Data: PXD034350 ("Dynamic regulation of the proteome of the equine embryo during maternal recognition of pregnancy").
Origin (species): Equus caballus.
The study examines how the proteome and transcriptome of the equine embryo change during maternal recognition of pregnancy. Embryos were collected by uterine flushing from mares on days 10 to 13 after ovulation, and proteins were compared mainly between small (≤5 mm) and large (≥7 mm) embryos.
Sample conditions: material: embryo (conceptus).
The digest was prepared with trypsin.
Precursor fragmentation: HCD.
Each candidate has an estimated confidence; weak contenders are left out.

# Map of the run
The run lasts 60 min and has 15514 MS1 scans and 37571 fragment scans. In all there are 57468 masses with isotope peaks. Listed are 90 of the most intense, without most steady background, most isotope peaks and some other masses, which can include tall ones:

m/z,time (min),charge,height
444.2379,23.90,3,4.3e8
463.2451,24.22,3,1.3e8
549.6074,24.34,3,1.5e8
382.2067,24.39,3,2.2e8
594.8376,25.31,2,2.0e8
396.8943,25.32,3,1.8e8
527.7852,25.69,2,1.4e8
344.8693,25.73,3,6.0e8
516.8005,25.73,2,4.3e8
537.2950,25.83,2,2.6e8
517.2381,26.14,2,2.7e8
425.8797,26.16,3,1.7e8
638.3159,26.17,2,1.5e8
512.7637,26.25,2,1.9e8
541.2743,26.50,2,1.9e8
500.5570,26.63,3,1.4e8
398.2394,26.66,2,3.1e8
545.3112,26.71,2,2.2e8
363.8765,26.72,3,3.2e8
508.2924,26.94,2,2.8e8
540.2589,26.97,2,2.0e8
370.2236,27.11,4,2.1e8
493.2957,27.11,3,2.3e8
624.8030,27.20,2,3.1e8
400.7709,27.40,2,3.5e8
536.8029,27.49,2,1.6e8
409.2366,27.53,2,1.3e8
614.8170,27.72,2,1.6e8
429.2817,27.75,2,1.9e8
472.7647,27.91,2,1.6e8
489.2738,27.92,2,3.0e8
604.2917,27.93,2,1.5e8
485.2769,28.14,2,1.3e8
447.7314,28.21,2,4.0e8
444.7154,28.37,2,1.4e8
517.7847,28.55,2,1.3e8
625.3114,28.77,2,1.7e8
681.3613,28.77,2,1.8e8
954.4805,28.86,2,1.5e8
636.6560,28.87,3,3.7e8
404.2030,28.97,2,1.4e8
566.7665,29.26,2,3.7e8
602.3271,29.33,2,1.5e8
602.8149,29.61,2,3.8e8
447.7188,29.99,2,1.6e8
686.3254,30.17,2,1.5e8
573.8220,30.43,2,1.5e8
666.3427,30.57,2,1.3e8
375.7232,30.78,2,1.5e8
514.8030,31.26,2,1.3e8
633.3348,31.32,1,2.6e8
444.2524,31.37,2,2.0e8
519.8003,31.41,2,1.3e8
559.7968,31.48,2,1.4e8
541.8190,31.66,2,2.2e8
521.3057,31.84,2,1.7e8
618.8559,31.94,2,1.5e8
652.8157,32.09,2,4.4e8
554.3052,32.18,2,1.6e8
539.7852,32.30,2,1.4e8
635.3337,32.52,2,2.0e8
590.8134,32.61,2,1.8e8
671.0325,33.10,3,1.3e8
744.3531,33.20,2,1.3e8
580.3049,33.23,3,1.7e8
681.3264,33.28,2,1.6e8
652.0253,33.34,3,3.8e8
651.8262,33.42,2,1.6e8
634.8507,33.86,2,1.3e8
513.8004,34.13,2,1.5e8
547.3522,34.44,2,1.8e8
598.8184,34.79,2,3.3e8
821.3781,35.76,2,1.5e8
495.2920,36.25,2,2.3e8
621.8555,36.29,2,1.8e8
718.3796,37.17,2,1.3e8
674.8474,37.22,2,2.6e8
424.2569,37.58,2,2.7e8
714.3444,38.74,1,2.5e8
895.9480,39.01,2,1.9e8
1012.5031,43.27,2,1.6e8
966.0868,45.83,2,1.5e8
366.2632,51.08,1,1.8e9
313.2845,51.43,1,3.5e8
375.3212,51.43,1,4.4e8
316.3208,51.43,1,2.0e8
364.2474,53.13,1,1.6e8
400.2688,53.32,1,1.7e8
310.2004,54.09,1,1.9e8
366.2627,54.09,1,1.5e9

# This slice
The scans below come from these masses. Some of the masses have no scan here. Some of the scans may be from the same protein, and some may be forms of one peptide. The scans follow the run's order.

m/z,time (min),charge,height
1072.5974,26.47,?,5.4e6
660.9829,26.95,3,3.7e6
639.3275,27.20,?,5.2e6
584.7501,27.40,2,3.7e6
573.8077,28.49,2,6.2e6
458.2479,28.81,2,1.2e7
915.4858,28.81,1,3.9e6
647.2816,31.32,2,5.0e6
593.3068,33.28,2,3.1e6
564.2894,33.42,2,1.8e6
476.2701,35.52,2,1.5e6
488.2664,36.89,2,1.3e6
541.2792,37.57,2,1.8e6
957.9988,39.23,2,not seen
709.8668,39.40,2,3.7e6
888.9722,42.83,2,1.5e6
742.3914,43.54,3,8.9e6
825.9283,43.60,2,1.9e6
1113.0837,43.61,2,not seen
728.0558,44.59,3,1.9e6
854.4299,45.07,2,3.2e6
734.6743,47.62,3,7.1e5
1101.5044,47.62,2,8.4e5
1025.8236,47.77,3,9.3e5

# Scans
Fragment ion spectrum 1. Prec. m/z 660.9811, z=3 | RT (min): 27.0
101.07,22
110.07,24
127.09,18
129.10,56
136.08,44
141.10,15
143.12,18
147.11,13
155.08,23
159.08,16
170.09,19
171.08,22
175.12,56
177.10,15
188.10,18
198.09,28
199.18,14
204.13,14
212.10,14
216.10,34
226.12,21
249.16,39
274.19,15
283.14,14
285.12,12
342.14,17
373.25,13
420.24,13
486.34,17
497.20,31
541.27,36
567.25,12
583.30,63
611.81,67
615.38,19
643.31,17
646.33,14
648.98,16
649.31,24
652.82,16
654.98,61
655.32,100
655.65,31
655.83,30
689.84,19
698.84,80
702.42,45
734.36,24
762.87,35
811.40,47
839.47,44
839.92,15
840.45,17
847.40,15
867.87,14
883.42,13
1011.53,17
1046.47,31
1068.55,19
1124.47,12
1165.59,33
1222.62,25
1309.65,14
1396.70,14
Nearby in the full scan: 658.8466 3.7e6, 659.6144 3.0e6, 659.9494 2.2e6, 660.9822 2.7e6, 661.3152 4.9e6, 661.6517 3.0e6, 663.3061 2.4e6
Best candidate: QSSGPGASSGPGGDHSELVVR - 0.99
Annotation:
101.07 → a1
110.07 → Imm-H
127.09 → internal-GP-28
155.08 → internal-GP
159.08 → internal-AS
175.12 → y1
188.10 → a2
198.09 → b2-18
212.10 → internal-GPG
216.10 → b2
226.12 → internal-PGA
274.19 → y2
283.14 → internal-GPGA
285.12 → b3-18
342.14 → b4-18
373.25 → y3
420.24 → y7^2
486.34 → y4
497.20 → b6-17
567.25 → b7-18
583.30 → y11^2
611.81 → y12^2
615.38 → y5
646.33 → y13-18^2
654.98 → p-18^3
655.32 → p-18^3 M+1
689.84 → y14-18^2
698.84 → y14^2
702.42 → y6
734.36 → y15^2
762.87 → y16^2
811.40 → y17^2
839.47 → y7
839.92 → y18^2
883.42 → y19^2
1011.53 → y9
1068.55 → y10
1124.47 → b14-18
1165.59 → y11
1222.62 → y12
1309.65 → y13

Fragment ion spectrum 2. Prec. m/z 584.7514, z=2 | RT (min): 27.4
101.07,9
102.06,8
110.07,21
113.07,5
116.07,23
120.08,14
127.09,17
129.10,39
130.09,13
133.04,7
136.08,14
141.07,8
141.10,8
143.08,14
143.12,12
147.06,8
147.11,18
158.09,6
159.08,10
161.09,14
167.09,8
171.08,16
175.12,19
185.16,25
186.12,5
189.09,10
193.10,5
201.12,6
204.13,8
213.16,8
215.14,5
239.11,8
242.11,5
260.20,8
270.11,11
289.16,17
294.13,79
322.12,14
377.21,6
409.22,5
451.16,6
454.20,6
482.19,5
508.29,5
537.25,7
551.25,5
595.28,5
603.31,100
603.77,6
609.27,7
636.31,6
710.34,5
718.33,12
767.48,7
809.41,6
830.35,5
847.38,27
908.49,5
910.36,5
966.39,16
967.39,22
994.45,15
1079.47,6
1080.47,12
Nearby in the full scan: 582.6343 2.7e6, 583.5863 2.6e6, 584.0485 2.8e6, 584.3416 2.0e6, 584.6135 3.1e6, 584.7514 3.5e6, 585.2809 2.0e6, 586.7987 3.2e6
Best candidate: (carb)-MFEDPETTR - 0.85; else none of these - 0.15
Annotation:
102.06 → Imm-E
120.08 → Imm-F
147.06 → a1
158.09 → y1-17
175.12 → y1
294.13 → a2
322.12 → b2
377.21 → y3
451.16 → b3
603.31 → y5
718.33 → y6
830.35 → y7-17
847.38 → y7
994.45 → y8

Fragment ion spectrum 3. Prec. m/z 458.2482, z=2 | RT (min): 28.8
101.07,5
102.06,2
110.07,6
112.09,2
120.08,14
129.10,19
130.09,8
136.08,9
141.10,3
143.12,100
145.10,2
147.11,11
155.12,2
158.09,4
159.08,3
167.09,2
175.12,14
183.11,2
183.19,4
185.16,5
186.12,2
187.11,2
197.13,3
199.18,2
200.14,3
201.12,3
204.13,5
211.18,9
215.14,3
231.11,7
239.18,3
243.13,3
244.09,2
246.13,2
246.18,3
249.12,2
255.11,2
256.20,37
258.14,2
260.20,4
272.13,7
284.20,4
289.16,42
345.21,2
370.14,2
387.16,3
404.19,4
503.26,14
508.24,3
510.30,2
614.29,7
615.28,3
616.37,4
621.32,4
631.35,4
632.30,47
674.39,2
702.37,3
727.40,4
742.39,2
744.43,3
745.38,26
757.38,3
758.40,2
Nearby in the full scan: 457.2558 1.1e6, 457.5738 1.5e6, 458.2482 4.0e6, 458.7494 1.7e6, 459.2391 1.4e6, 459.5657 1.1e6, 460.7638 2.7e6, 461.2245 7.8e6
Best candidate: (cam)-LLEVDNR - 0.90
Annotation:
102.06 → Imm-E
112.09 → Imm-R-17
143.12 → a1
158.09 → y1-17
175.12 → y1
215.14 → internal-LE-28
243.13 → internal-LE
256.20 → a2
272.13 → y2-17
284.20 → b2
289.16 → y2
387.16 → y3-17
404.19 → y3
503.26 → y4
614.29 → y5-18
615.28 → y5-17
632.30 → y5
745.38 → y6

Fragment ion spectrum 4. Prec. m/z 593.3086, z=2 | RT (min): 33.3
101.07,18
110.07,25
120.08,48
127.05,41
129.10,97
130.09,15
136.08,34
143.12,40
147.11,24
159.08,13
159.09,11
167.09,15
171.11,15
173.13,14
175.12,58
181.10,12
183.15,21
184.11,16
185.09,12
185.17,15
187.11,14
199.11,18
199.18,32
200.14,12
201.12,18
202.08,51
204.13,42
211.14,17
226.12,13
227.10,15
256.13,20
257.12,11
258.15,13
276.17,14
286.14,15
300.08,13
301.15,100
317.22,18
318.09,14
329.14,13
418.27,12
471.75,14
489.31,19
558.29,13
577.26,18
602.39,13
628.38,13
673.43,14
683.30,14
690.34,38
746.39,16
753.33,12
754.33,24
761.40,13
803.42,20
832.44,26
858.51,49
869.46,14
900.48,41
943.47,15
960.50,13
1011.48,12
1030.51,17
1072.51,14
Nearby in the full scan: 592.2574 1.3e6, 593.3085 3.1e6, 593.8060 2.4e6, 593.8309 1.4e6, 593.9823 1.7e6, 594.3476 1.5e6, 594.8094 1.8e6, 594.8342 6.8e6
Best candidate: IGDPLLED(cam)TR - 0.40; else IGDPLLE(cam)DTR - 0.35; else none of these - 0.25
Annotation, assuming the first:
143.12 → a2
171.11 → b2
175.12 → y1
258.15 → a3
276.17 → y2
286.14 → b3
577.26 → y4
690.34 → y5
803.42 → y6
900.48 → y7

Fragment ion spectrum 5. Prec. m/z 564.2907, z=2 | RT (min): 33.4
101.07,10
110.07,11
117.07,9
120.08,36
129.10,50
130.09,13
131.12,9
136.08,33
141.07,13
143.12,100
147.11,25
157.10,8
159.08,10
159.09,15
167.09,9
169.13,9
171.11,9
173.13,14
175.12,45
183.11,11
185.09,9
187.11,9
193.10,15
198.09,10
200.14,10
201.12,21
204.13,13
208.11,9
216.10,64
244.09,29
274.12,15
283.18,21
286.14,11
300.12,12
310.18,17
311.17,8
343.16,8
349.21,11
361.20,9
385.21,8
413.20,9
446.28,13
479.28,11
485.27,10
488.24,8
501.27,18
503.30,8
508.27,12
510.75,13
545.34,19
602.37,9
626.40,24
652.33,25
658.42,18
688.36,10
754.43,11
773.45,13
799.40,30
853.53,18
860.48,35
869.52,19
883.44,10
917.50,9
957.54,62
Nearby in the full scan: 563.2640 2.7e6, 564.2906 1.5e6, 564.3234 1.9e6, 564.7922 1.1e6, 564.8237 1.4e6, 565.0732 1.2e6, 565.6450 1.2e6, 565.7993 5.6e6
Best candidate: GGTLFGGEVYK - 0.99
Annotation:
120.08 → Imm-F
129.10 → y1-18
130.09 → y1-17
136.08 → Imm-Y
147.11 → y1
198.09 → b3-18
216.10 → b3
244.09 → internal-GGE
286.14 → internal-GEV
310.18 → y2
311.17 → b4-18
343.16 → internal-GGEV
652.33 → y6
799.40 → y7

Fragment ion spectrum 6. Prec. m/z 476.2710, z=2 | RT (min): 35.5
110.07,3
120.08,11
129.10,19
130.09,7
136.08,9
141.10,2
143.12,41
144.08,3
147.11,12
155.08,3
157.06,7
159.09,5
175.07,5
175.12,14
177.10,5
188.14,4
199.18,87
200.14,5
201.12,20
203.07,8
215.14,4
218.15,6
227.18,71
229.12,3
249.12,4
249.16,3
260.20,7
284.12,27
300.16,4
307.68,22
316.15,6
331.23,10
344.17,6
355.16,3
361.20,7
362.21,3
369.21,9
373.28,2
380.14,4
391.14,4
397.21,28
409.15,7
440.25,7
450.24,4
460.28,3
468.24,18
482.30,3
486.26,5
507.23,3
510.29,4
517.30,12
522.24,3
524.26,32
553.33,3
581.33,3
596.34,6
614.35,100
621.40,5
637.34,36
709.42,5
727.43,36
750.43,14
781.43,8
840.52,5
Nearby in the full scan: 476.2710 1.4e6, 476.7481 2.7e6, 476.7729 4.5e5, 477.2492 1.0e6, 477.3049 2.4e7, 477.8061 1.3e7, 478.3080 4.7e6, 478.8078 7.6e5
Best candidate: (cam)-LC(cam)TFILK - 0.40; else none of these - 0.60
Annotation:
120.08 → Imm-F
129.10 → y1-18
130.09 → y1-17
143.12 → a1
147.11 → y1
260.20 → y2
373.28 → y3
621.40 → y5
781.43 → y6

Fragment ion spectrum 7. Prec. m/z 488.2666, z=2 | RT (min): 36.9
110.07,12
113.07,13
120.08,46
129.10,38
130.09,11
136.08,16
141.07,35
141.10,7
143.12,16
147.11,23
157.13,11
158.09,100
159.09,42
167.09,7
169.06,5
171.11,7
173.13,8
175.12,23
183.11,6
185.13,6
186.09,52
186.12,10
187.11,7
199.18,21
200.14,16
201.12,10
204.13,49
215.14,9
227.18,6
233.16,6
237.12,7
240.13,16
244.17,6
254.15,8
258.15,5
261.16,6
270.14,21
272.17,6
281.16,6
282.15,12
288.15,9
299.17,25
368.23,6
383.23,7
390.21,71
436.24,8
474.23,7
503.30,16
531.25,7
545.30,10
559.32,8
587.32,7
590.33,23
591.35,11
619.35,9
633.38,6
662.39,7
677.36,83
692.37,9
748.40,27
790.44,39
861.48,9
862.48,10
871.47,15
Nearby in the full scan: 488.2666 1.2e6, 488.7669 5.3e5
Best candidate: NALSSLWGK - 0.99
Annotation:
129.10 → y1-18
130.09 → y1-17
147.11 → y1
157.13 → internal-AL-28
158.09 → a2
159.09 → Imm-W
169.06 → b2-17
173.13 → internal-LS-28
183.11 → internal-LS-18
185.13 → internal-AL
186.09 → b2
186.12 → y2-18
187.11 → y2-17
201.12 → internal-LS
204.13 → y2
270.14 → internal-LSS-18
281.16 → b3-18
282.15 → b3-17
288.15 → internal-LSS
299.17 → b3
390.21 → y3
474.23 → internal-SSLW
503.30 → y4
590.33 → y5
677.36 → y6
790.44 → y7
861.48 → y8
862.48 → y8 M+1

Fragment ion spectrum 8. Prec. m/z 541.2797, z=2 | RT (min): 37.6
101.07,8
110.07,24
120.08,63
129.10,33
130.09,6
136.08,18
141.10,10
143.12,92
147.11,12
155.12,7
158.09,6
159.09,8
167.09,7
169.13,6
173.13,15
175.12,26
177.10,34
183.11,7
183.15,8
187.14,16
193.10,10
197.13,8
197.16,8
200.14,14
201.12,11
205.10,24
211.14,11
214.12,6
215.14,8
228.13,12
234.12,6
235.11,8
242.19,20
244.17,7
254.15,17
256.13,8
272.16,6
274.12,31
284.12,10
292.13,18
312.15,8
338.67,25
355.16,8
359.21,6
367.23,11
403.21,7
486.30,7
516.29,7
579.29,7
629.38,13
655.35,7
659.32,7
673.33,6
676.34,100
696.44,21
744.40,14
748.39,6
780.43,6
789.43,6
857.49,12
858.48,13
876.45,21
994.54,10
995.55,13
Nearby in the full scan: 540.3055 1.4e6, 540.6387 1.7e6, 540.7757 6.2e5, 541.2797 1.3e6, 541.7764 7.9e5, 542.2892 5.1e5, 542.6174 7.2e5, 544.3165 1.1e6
Best candidate: no confident match

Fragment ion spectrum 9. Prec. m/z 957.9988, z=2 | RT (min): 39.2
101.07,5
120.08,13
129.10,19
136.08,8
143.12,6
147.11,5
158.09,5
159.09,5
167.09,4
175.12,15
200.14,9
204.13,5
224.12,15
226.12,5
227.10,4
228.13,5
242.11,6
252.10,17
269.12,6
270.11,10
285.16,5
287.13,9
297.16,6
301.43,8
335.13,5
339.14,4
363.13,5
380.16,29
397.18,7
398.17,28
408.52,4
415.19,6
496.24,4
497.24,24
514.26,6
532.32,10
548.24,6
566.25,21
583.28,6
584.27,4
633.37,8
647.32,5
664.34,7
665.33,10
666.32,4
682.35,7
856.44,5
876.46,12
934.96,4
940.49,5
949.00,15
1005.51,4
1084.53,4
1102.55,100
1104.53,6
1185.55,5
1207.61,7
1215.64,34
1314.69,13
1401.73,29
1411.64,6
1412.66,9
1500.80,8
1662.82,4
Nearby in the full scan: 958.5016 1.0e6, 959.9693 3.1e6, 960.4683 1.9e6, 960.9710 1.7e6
Best candidate: (cam)-QTQVSVLPEGGETPLFR - 0.55; else none of these - 0.45
Annotation:
101.07 → Imm-Q
120.08 → Imm-F
158.09 → a1
175.12 → y1
200.14 → internal-QV-28
227.10 → internal-PE
228.13 → internal-QV
269.12 → b2-18
270.11 → b2-17
287.13 → b2
397.18 → b3-18
398.17 → b3-17
415.19 → b3
496.24 → b4-18
497.24 → b4-17
514.26 → b4
532.32 → y4
583.28 → b5-18
584.27 → b5-17
633.37 → y5
682.35 → b6-18
876.46 → y8
949.00 → p-18^2
1005.51 → y9
1084.53 → y10-18
1102.55 → y10
1215.64 → y11
1314.69 → y12
1401.73 → y13
1500.80 → y14

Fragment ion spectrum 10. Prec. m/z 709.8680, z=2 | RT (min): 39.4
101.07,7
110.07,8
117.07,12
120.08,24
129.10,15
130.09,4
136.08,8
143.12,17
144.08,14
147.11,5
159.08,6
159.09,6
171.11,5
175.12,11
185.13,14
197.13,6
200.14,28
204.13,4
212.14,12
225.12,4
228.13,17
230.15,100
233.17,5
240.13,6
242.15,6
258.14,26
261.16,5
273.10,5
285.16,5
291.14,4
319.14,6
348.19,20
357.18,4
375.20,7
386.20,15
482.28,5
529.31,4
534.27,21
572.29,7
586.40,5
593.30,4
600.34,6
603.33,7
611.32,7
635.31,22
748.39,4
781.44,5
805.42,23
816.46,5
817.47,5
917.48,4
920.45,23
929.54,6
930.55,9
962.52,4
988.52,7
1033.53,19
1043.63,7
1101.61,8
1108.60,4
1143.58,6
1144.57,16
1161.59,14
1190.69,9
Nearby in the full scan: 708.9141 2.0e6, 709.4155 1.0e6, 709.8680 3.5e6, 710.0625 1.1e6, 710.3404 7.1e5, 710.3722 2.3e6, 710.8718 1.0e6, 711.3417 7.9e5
Best candidate: (cam)-SIQLDGLTWGGSK - 0.65; else none of these - 0.35
Annotation:
101.07 → Imm-Q
117.07 → a1
129.10 → y1-18
130.09 → y1-17
143.12 → internal-GL-28
147.11 → y1
159.09 → Imm-W
171.11 → internal-GL
230.15 → a2
240.13 → b2-18
242.15 → internal-IQ
258.14 → b2
348.19 → y4
357.18 → internal-QLD
386.20 → b3
534.27 → y5
572.29 → y11-18^2
635.31 → y6
748.39 → y7
805.42 → y8
920.45 → y9
1033.53 → y10
1143.58 → y11-18
1144.57 → y11-17
1161.59 → y11

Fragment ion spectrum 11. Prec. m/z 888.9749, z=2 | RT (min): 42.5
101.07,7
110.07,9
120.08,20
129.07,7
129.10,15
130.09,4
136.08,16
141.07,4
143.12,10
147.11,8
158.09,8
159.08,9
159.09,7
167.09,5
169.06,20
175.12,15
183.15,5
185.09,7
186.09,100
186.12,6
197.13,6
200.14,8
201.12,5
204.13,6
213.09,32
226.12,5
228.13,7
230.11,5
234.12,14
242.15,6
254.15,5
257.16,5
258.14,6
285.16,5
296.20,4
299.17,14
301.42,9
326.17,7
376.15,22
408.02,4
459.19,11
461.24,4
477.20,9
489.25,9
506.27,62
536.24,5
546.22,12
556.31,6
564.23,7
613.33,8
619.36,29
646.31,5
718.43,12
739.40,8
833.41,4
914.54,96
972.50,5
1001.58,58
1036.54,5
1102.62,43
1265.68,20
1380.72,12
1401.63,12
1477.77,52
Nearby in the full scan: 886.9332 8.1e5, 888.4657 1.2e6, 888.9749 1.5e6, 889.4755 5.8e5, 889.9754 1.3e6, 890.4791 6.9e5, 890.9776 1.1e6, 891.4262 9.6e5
Best candidate: GQLPDYTSPVVLPFSR picked at isotope +1 - 0.99
Annotation:
101.07 → Imm-Q
120.08 → Imm-F
136.08 → Imm-Y
158.09 → a2
169.06 → b2-17
175.12 → y1
185.09 → internal-SP
186.09 → b2
197.13 → internal-PV
213.09 → internal-PD
242.15 → internal-QL
296.20 → internal-PVV
299.17 → b3
326.17 → internal-LPD
376.15 → internal-PDY
477.20 → internal-PDYT
489.25 → y4-17
506.27 → y4
564.23 → internal-PDYTS
619.36 → y5
718.43 → y6
739.40 → y13^2
914.54 → y8
1001.58 → y9
1102.62 → y10
1265.68 → y11
1380.72 → y12
1477.77 → y13

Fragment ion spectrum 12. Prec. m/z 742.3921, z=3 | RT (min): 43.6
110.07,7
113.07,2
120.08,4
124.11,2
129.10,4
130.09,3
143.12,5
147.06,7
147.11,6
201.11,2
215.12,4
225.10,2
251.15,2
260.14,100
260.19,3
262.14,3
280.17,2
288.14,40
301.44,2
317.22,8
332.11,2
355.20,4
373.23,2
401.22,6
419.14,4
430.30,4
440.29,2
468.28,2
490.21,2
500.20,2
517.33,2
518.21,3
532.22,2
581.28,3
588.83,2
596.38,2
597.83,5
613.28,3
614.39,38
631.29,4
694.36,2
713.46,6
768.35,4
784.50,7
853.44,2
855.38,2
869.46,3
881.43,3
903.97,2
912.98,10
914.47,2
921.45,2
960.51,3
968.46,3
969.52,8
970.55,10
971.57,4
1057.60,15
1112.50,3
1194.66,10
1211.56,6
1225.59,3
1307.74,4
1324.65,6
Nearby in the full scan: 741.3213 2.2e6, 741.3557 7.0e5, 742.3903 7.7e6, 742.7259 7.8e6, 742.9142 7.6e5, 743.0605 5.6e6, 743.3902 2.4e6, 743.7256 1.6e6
Best candidate: (carb)-MLISSEDVLHSWAVPSLGLK - 0.85; else none of these - 0.15
Annotation:
110.07 → Imm-H
129.10 → y1-18
130.09 → y1-17
147.06 → a1
147.11 → y1
225.10 → internal-HS
251.15 → internal-LH
260.14 → a2
260.19 → y2
288.14 → b2
317.22 → y3
332.11 → internal-SED
355.20 → internal-AVPS
373.23 → a3
401.22 → b3
419.14 → internal-SSED
430.30 → y4
468.28 → internal-PSLGL
517.33 → y5
588.83 → y11-18^2
596.38 → y6-18
597.83 → y11^2
614.39 → y6
713.46 → y7
784.50 → y8
869.46 → y16^2
903.97 → y17-18^2
912.98 → y17^2
960.51 → y18-18^2
969.52 → y18^2
1057.60 → y10
1194.66 → y11
1307.74 → y12

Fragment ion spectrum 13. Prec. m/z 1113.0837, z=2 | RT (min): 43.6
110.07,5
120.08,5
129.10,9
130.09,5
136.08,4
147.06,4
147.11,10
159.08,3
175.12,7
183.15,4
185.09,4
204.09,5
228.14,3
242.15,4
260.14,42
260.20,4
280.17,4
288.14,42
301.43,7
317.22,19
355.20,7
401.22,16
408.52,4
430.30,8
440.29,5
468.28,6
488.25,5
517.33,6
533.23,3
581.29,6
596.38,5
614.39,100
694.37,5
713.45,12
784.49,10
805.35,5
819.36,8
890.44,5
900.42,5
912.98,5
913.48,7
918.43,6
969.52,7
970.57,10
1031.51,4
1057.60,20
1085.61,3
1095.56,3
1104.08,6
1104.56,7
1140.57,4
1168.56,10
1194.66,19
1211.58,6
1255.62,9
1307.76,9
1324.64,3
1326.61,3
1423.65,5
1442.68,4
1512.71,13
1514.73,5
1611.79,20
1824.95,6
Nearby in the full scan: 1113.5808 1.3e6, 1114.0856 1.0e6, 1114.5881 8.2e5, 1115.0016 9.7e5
Same neutral mass as scan 12, in a different charge state and at about the same time. The peaks in common include that scan's y6, y7, y8, y10, y11, y12, y17^2 and y18^2.
Best candidate: (carb)-MLISSEDVLHSWAVPSLGLK - 0.85; else none of these - 0.15
Annotation:
110.07 → Imm-H
129.10 → y1-18
130.09 → y1-17
147.06 → a1
147.11 → y1
185.09 → internal-PS
260.14 → a2
260.20 → y2
288.14 → b2
317.22 → y3
355.20 → internal-AVPS
401.22 → b3
430.30 → y4
468.28 → internal-PSLGL
488.25 → b4
517.33 → y5
596.38 → y6-18
614.39 → y6
713.45 → y7
784.49 → y8
819.36 → b7
900.42 → b8-18
912.98 → y17^2
913.48 → y17^2 M+1
918.43 → b8
969.52 → y18^2
970.57 → y9
1031.51 → b9
1057.60 → y10
1104.08 → p-18^2
1104.56 → p-17^2
1140.57 → a10
1168.56 → b10
1194.66 → y11
1255.62 → b11
1307.76 → y12
1423.65 → b12-18
1512.71 → b13
1611.79 → b14
1824.95 → y17

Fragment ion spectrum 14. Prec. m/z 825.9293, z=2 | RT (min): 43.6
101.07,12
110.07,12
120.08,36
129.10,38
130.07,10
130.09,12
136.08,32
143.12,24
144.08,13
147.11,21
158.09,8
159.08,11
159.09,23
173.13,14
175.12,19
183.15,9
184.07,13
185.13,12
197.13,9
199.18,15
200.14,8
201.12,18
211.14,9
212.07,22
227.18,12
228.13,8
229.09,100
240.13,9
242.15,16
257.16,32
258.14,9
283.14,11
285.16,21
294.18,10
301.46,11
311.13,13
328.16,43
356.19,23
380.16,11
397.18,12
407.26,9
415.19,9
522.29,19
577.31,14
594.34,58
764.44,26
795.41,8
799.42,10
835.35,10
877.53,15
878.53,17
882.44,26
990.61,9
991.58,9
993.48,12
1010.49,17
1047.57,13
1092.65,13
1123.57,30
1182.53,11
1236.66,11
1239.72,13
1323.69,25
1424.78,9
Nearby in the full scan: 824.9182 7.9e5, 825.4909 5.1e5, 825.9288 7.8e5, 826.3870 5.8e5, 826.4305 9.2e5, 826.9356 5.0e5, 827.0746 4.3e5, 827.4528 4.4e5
Best candidate: NNVSLLQSC(cam)IDLFK - 0.99
Annotation:
101.07 → Imm-Q
120.08 → Imm-F
129.10 → y1-18
130.09 → y1-17
147.11 → y1
212.07 → b2-17
229.09 → b2
294.18 → y2
311.13 → b3-17
328.16 → b3
397.18 → b4-18
407.26 → y3
415.19 → b4
522.29 → y4
795.41 → y6
882.44 → y7
993.48 → y8-17
1010.49 → y8
1123.57 → y9
1236.66 → y10
1323.69 → y11

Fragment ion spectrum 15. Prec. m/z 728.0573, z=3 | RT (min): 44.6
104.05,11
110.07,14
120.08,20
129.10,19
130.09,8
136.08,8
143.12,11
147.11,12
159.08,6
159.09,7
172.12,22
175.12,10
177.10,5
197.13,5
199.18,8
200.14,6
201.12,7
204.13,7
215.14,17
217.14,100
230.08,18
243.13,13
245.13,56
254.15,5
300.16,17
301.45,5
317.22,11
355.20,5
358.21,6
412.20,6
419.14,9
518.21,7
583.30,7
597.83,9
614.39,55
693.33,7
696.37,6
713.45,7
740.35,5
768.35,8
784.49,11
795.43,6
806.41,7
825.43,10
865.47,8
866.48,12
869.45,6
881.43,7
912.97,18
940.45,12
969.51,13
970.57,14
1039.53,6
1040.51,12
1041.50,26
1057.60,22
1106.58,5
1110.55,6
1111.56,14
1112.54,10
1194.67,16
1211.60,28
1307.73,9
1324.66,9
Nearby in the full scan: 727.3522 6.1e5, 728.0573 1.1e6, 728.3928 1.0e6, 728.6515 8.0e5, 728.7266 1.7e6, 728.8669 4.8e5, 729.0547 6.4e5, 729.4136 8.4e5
Compared with scan 13, this peptide measures about 43.00 Da lighter. Shared peaks include that scan's y7, y8, y9, y10, y11, y12, y17^2 and y18^2. Moved by the same mass: that scan's b2 to 245.13, b3 to 358.21.
Best candidate: MLISSEDVLHSWAVPSLGLK - 0.99
Annotation:
104.05 → Imm-M
110.07 → Imm-H
129.10 → y1-18
130.09 → y1-17
147.11 → y1
159.09 → Imm-W
197.13 → internal-VP
201.12 → internal-IS
217.14 → a2
245.13 → b2
317.22 → y3
355.20 → internal-AVPS
358.21 → b3
419.14 → internal-SSED
597.83 → y11^2
614.39 → y6
713.45 → y7
784.49 → y8
869.45 → y16^2
912.97 → y17^2
969.51 → y18^2
970.57 → y9
1057.60 → y10
1194.67 → y11
1307.73 → y12
Likely also present: LEGLTDEINFFR, charge 2, m/z 727.37; its peaks: y1 175.12, b2 243.13, b3 300.16, y4 583.30, y6 825.43, y7 940.45, y8 1041.50, y10 1211.60

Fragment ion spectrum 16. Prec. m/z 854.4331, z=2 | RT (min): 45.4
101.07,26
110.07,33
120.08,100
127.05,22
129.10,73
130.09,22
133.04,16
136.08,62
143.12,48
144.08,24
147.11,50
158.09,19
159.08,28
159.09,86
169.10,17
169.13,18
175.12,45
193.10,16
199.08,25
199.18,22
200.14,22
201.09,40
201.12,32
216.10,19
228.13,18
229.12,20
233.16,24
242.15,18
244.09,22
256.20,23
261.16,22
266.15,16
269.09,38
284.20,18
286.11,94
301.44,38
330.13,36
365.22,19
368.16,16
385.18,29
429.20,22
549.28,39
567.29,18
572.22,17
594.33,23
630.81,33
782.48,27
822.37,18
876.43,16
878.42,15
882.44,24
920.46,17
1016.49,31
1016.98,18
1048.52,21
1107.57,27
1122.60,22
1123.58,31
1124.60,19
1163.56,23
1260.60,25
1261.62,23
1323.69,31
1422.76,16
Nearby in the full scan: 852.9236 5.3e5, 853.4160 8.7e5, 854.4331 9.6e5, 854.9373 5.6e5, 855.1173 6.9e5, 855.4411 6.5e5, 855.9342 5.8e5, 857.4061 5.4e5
Best candidate: (cam)-NNVSLLQSC(cam)IDLFK - 0.35; else none of these - 0.65
Annotation:
101.07 → Imm-Q
120.08 → Imm-F
129.10 → y1-18
130.09 → y1-17
133.04 → Imm-C(cam)
144.08 → a1
147.11 → y1
269.09 → b2-17
286.11 → b2
368.16 → b3-17
385.18 → b3
567.29 → b5-18
882.44 → y7
1123.58 → y9
1323.69 → y11
1422.76 → y12

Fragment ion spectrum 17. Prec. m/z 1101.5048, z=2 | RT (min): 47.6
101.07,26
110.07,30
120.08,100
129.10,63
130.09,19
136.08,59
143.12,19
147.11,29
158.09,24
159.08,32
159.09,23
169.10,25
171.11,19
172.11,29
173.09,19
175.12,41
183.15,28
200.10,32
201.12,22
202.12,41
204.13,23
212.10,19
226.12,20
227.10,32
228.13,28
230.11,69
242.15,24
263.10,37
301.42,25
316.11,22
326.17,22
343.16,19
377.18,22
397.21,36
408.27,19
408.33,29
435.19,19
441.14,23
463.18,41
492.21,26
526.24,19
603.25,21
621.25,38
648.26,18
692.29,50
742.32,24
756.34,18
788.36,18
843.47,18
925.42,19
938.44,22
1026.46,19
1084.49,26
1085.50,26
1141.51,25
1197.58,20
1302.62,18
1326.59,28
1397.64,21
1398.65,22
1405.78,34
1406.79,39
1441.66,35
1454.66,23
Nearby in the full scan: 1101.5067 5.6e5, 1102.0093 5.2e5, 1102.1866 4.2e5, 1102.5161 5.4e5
Best candidate: (cam)-TAFDEAIAELDTLNEDSYK - 0.90
Annotation:
120.08 → Imm-F
129.10 → y1-18
130.09 → y1-17
136.08 → Imm-Y
147.11 → y1
159.08 → b1
202.12 → a2
212.10 → b2-18
230.11 → b2
316.11 → internal-DEA
377.18 → b3
397.21 → y3
463.18 → internal-AFDE
492.21 → b4
603.25 → b5-18
621.25 → b5
692.29 → b6
1326.59 → y11
1397.64 → y12
1398.65 → y12 M+1

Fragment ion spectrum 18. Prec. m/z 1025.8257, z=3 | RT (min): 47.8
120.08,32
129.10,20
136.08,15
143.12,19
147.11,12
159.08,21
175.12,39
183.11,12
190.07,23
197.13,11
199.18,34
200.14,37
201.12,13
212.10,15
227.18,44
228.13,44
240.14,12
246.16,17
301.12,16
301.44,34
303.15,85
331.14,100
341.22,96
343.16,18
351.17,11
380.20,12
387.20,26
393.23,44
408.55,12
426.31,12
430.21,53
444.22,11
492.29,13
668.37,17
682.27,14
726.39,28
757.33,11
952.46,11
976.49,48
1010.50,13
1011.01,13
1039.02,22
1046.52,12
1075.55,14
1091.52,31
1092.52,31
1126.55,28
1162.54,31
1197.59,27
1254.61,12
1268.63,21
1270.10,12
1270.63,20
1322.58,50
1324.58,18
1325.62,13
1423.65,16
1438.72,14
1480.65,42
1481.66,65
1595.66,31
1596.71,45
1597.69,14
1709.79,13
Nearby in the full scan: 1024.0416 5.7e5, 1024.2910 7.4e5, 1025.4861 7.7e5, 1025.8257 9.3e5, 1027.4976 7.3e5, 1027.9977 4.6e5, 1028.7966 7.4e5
Best candidate: unassigned

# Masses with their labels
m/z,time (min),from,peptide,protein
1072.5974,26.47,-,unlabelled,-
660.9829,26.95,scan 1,QSSGPGASSGPGGDHSELVVR,a variant or close relative of EEF1D
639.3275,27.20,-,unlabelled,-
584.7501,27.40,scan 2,(carb)-MFEDPETTR,EIF3E
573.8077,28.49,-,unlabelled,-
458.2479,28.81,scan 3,(cam)-LLEVDNR,MT-CO2
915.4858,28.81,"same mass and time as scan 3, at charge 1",(cam)-LLEVDNR,MT-CO2
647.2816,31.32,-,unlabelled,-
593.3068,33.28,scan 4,IGDPLLED(cam)TR (only a guess),"4-trimethylaminobutyraldehyde dehydrogenase (A0A9L0S1T3), if the peptide is right"
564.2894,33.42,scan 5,GGTLFGGEVYK,TMPO
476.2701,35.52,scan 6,(cam)-LC(cam)TFILK (only a guess),"EIF5, if the peptide is right"
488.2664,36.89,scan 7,NALSSLWGK,EIF3E
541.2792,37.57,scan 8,unlabelled,-
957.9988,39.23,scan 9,(cam)-QTQVSVLPEGGETPLFR (uncertain),"GSN, if the peptide is right"
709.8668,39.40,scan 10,(cam)-SIQLDGLTWGGSK (uncertain),"EEF1D, if the peptide is right"
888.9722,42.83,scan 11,GQLPDYTSPVVLPFSR picked at isotope +1,DRG1
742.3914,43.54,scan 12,(carb)-MLISSEDVLHSWAVPSLGLK,MT-CO2
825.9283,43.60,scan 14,NNVSLLQSC(cam)IDLFK,SNX5
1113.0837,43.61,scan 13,(carb)-MLISSEDVLHSWAVPSLGLK,MT-CO2
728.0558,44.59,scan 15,MLISSEDVLHSWAVPSLGLK,MT-CO2
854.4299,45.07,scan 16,(cam)-NNVSLLQSC(cam)IDLFK (only a guess),"SNX5, if the peptide is right"
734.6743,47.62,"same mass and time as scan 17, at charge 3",(cam)-TAFDEAIAELDTLNEDSYK,YWHAQ
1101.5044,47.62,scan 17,(cam)-TAFDEAIAELDTLNEDSYK,YWHAQ
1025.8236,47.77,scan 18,unlabelled,-

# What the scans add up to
- Scans 2 and 7: 2 peptides of Eukaryotic translation initiation factor 3 subunit E (EIF3E, A0A9L0SL37). These scans cover residues 94-102 and 164-172 of its 460 residues.
- Scans 3, 12, 13 and 15: 2 peptides of Cytochrome c oxidase subunit 2 (MT-CO2, P48660). These scans cover residues 135-141 and 152-171 of its 227 residues.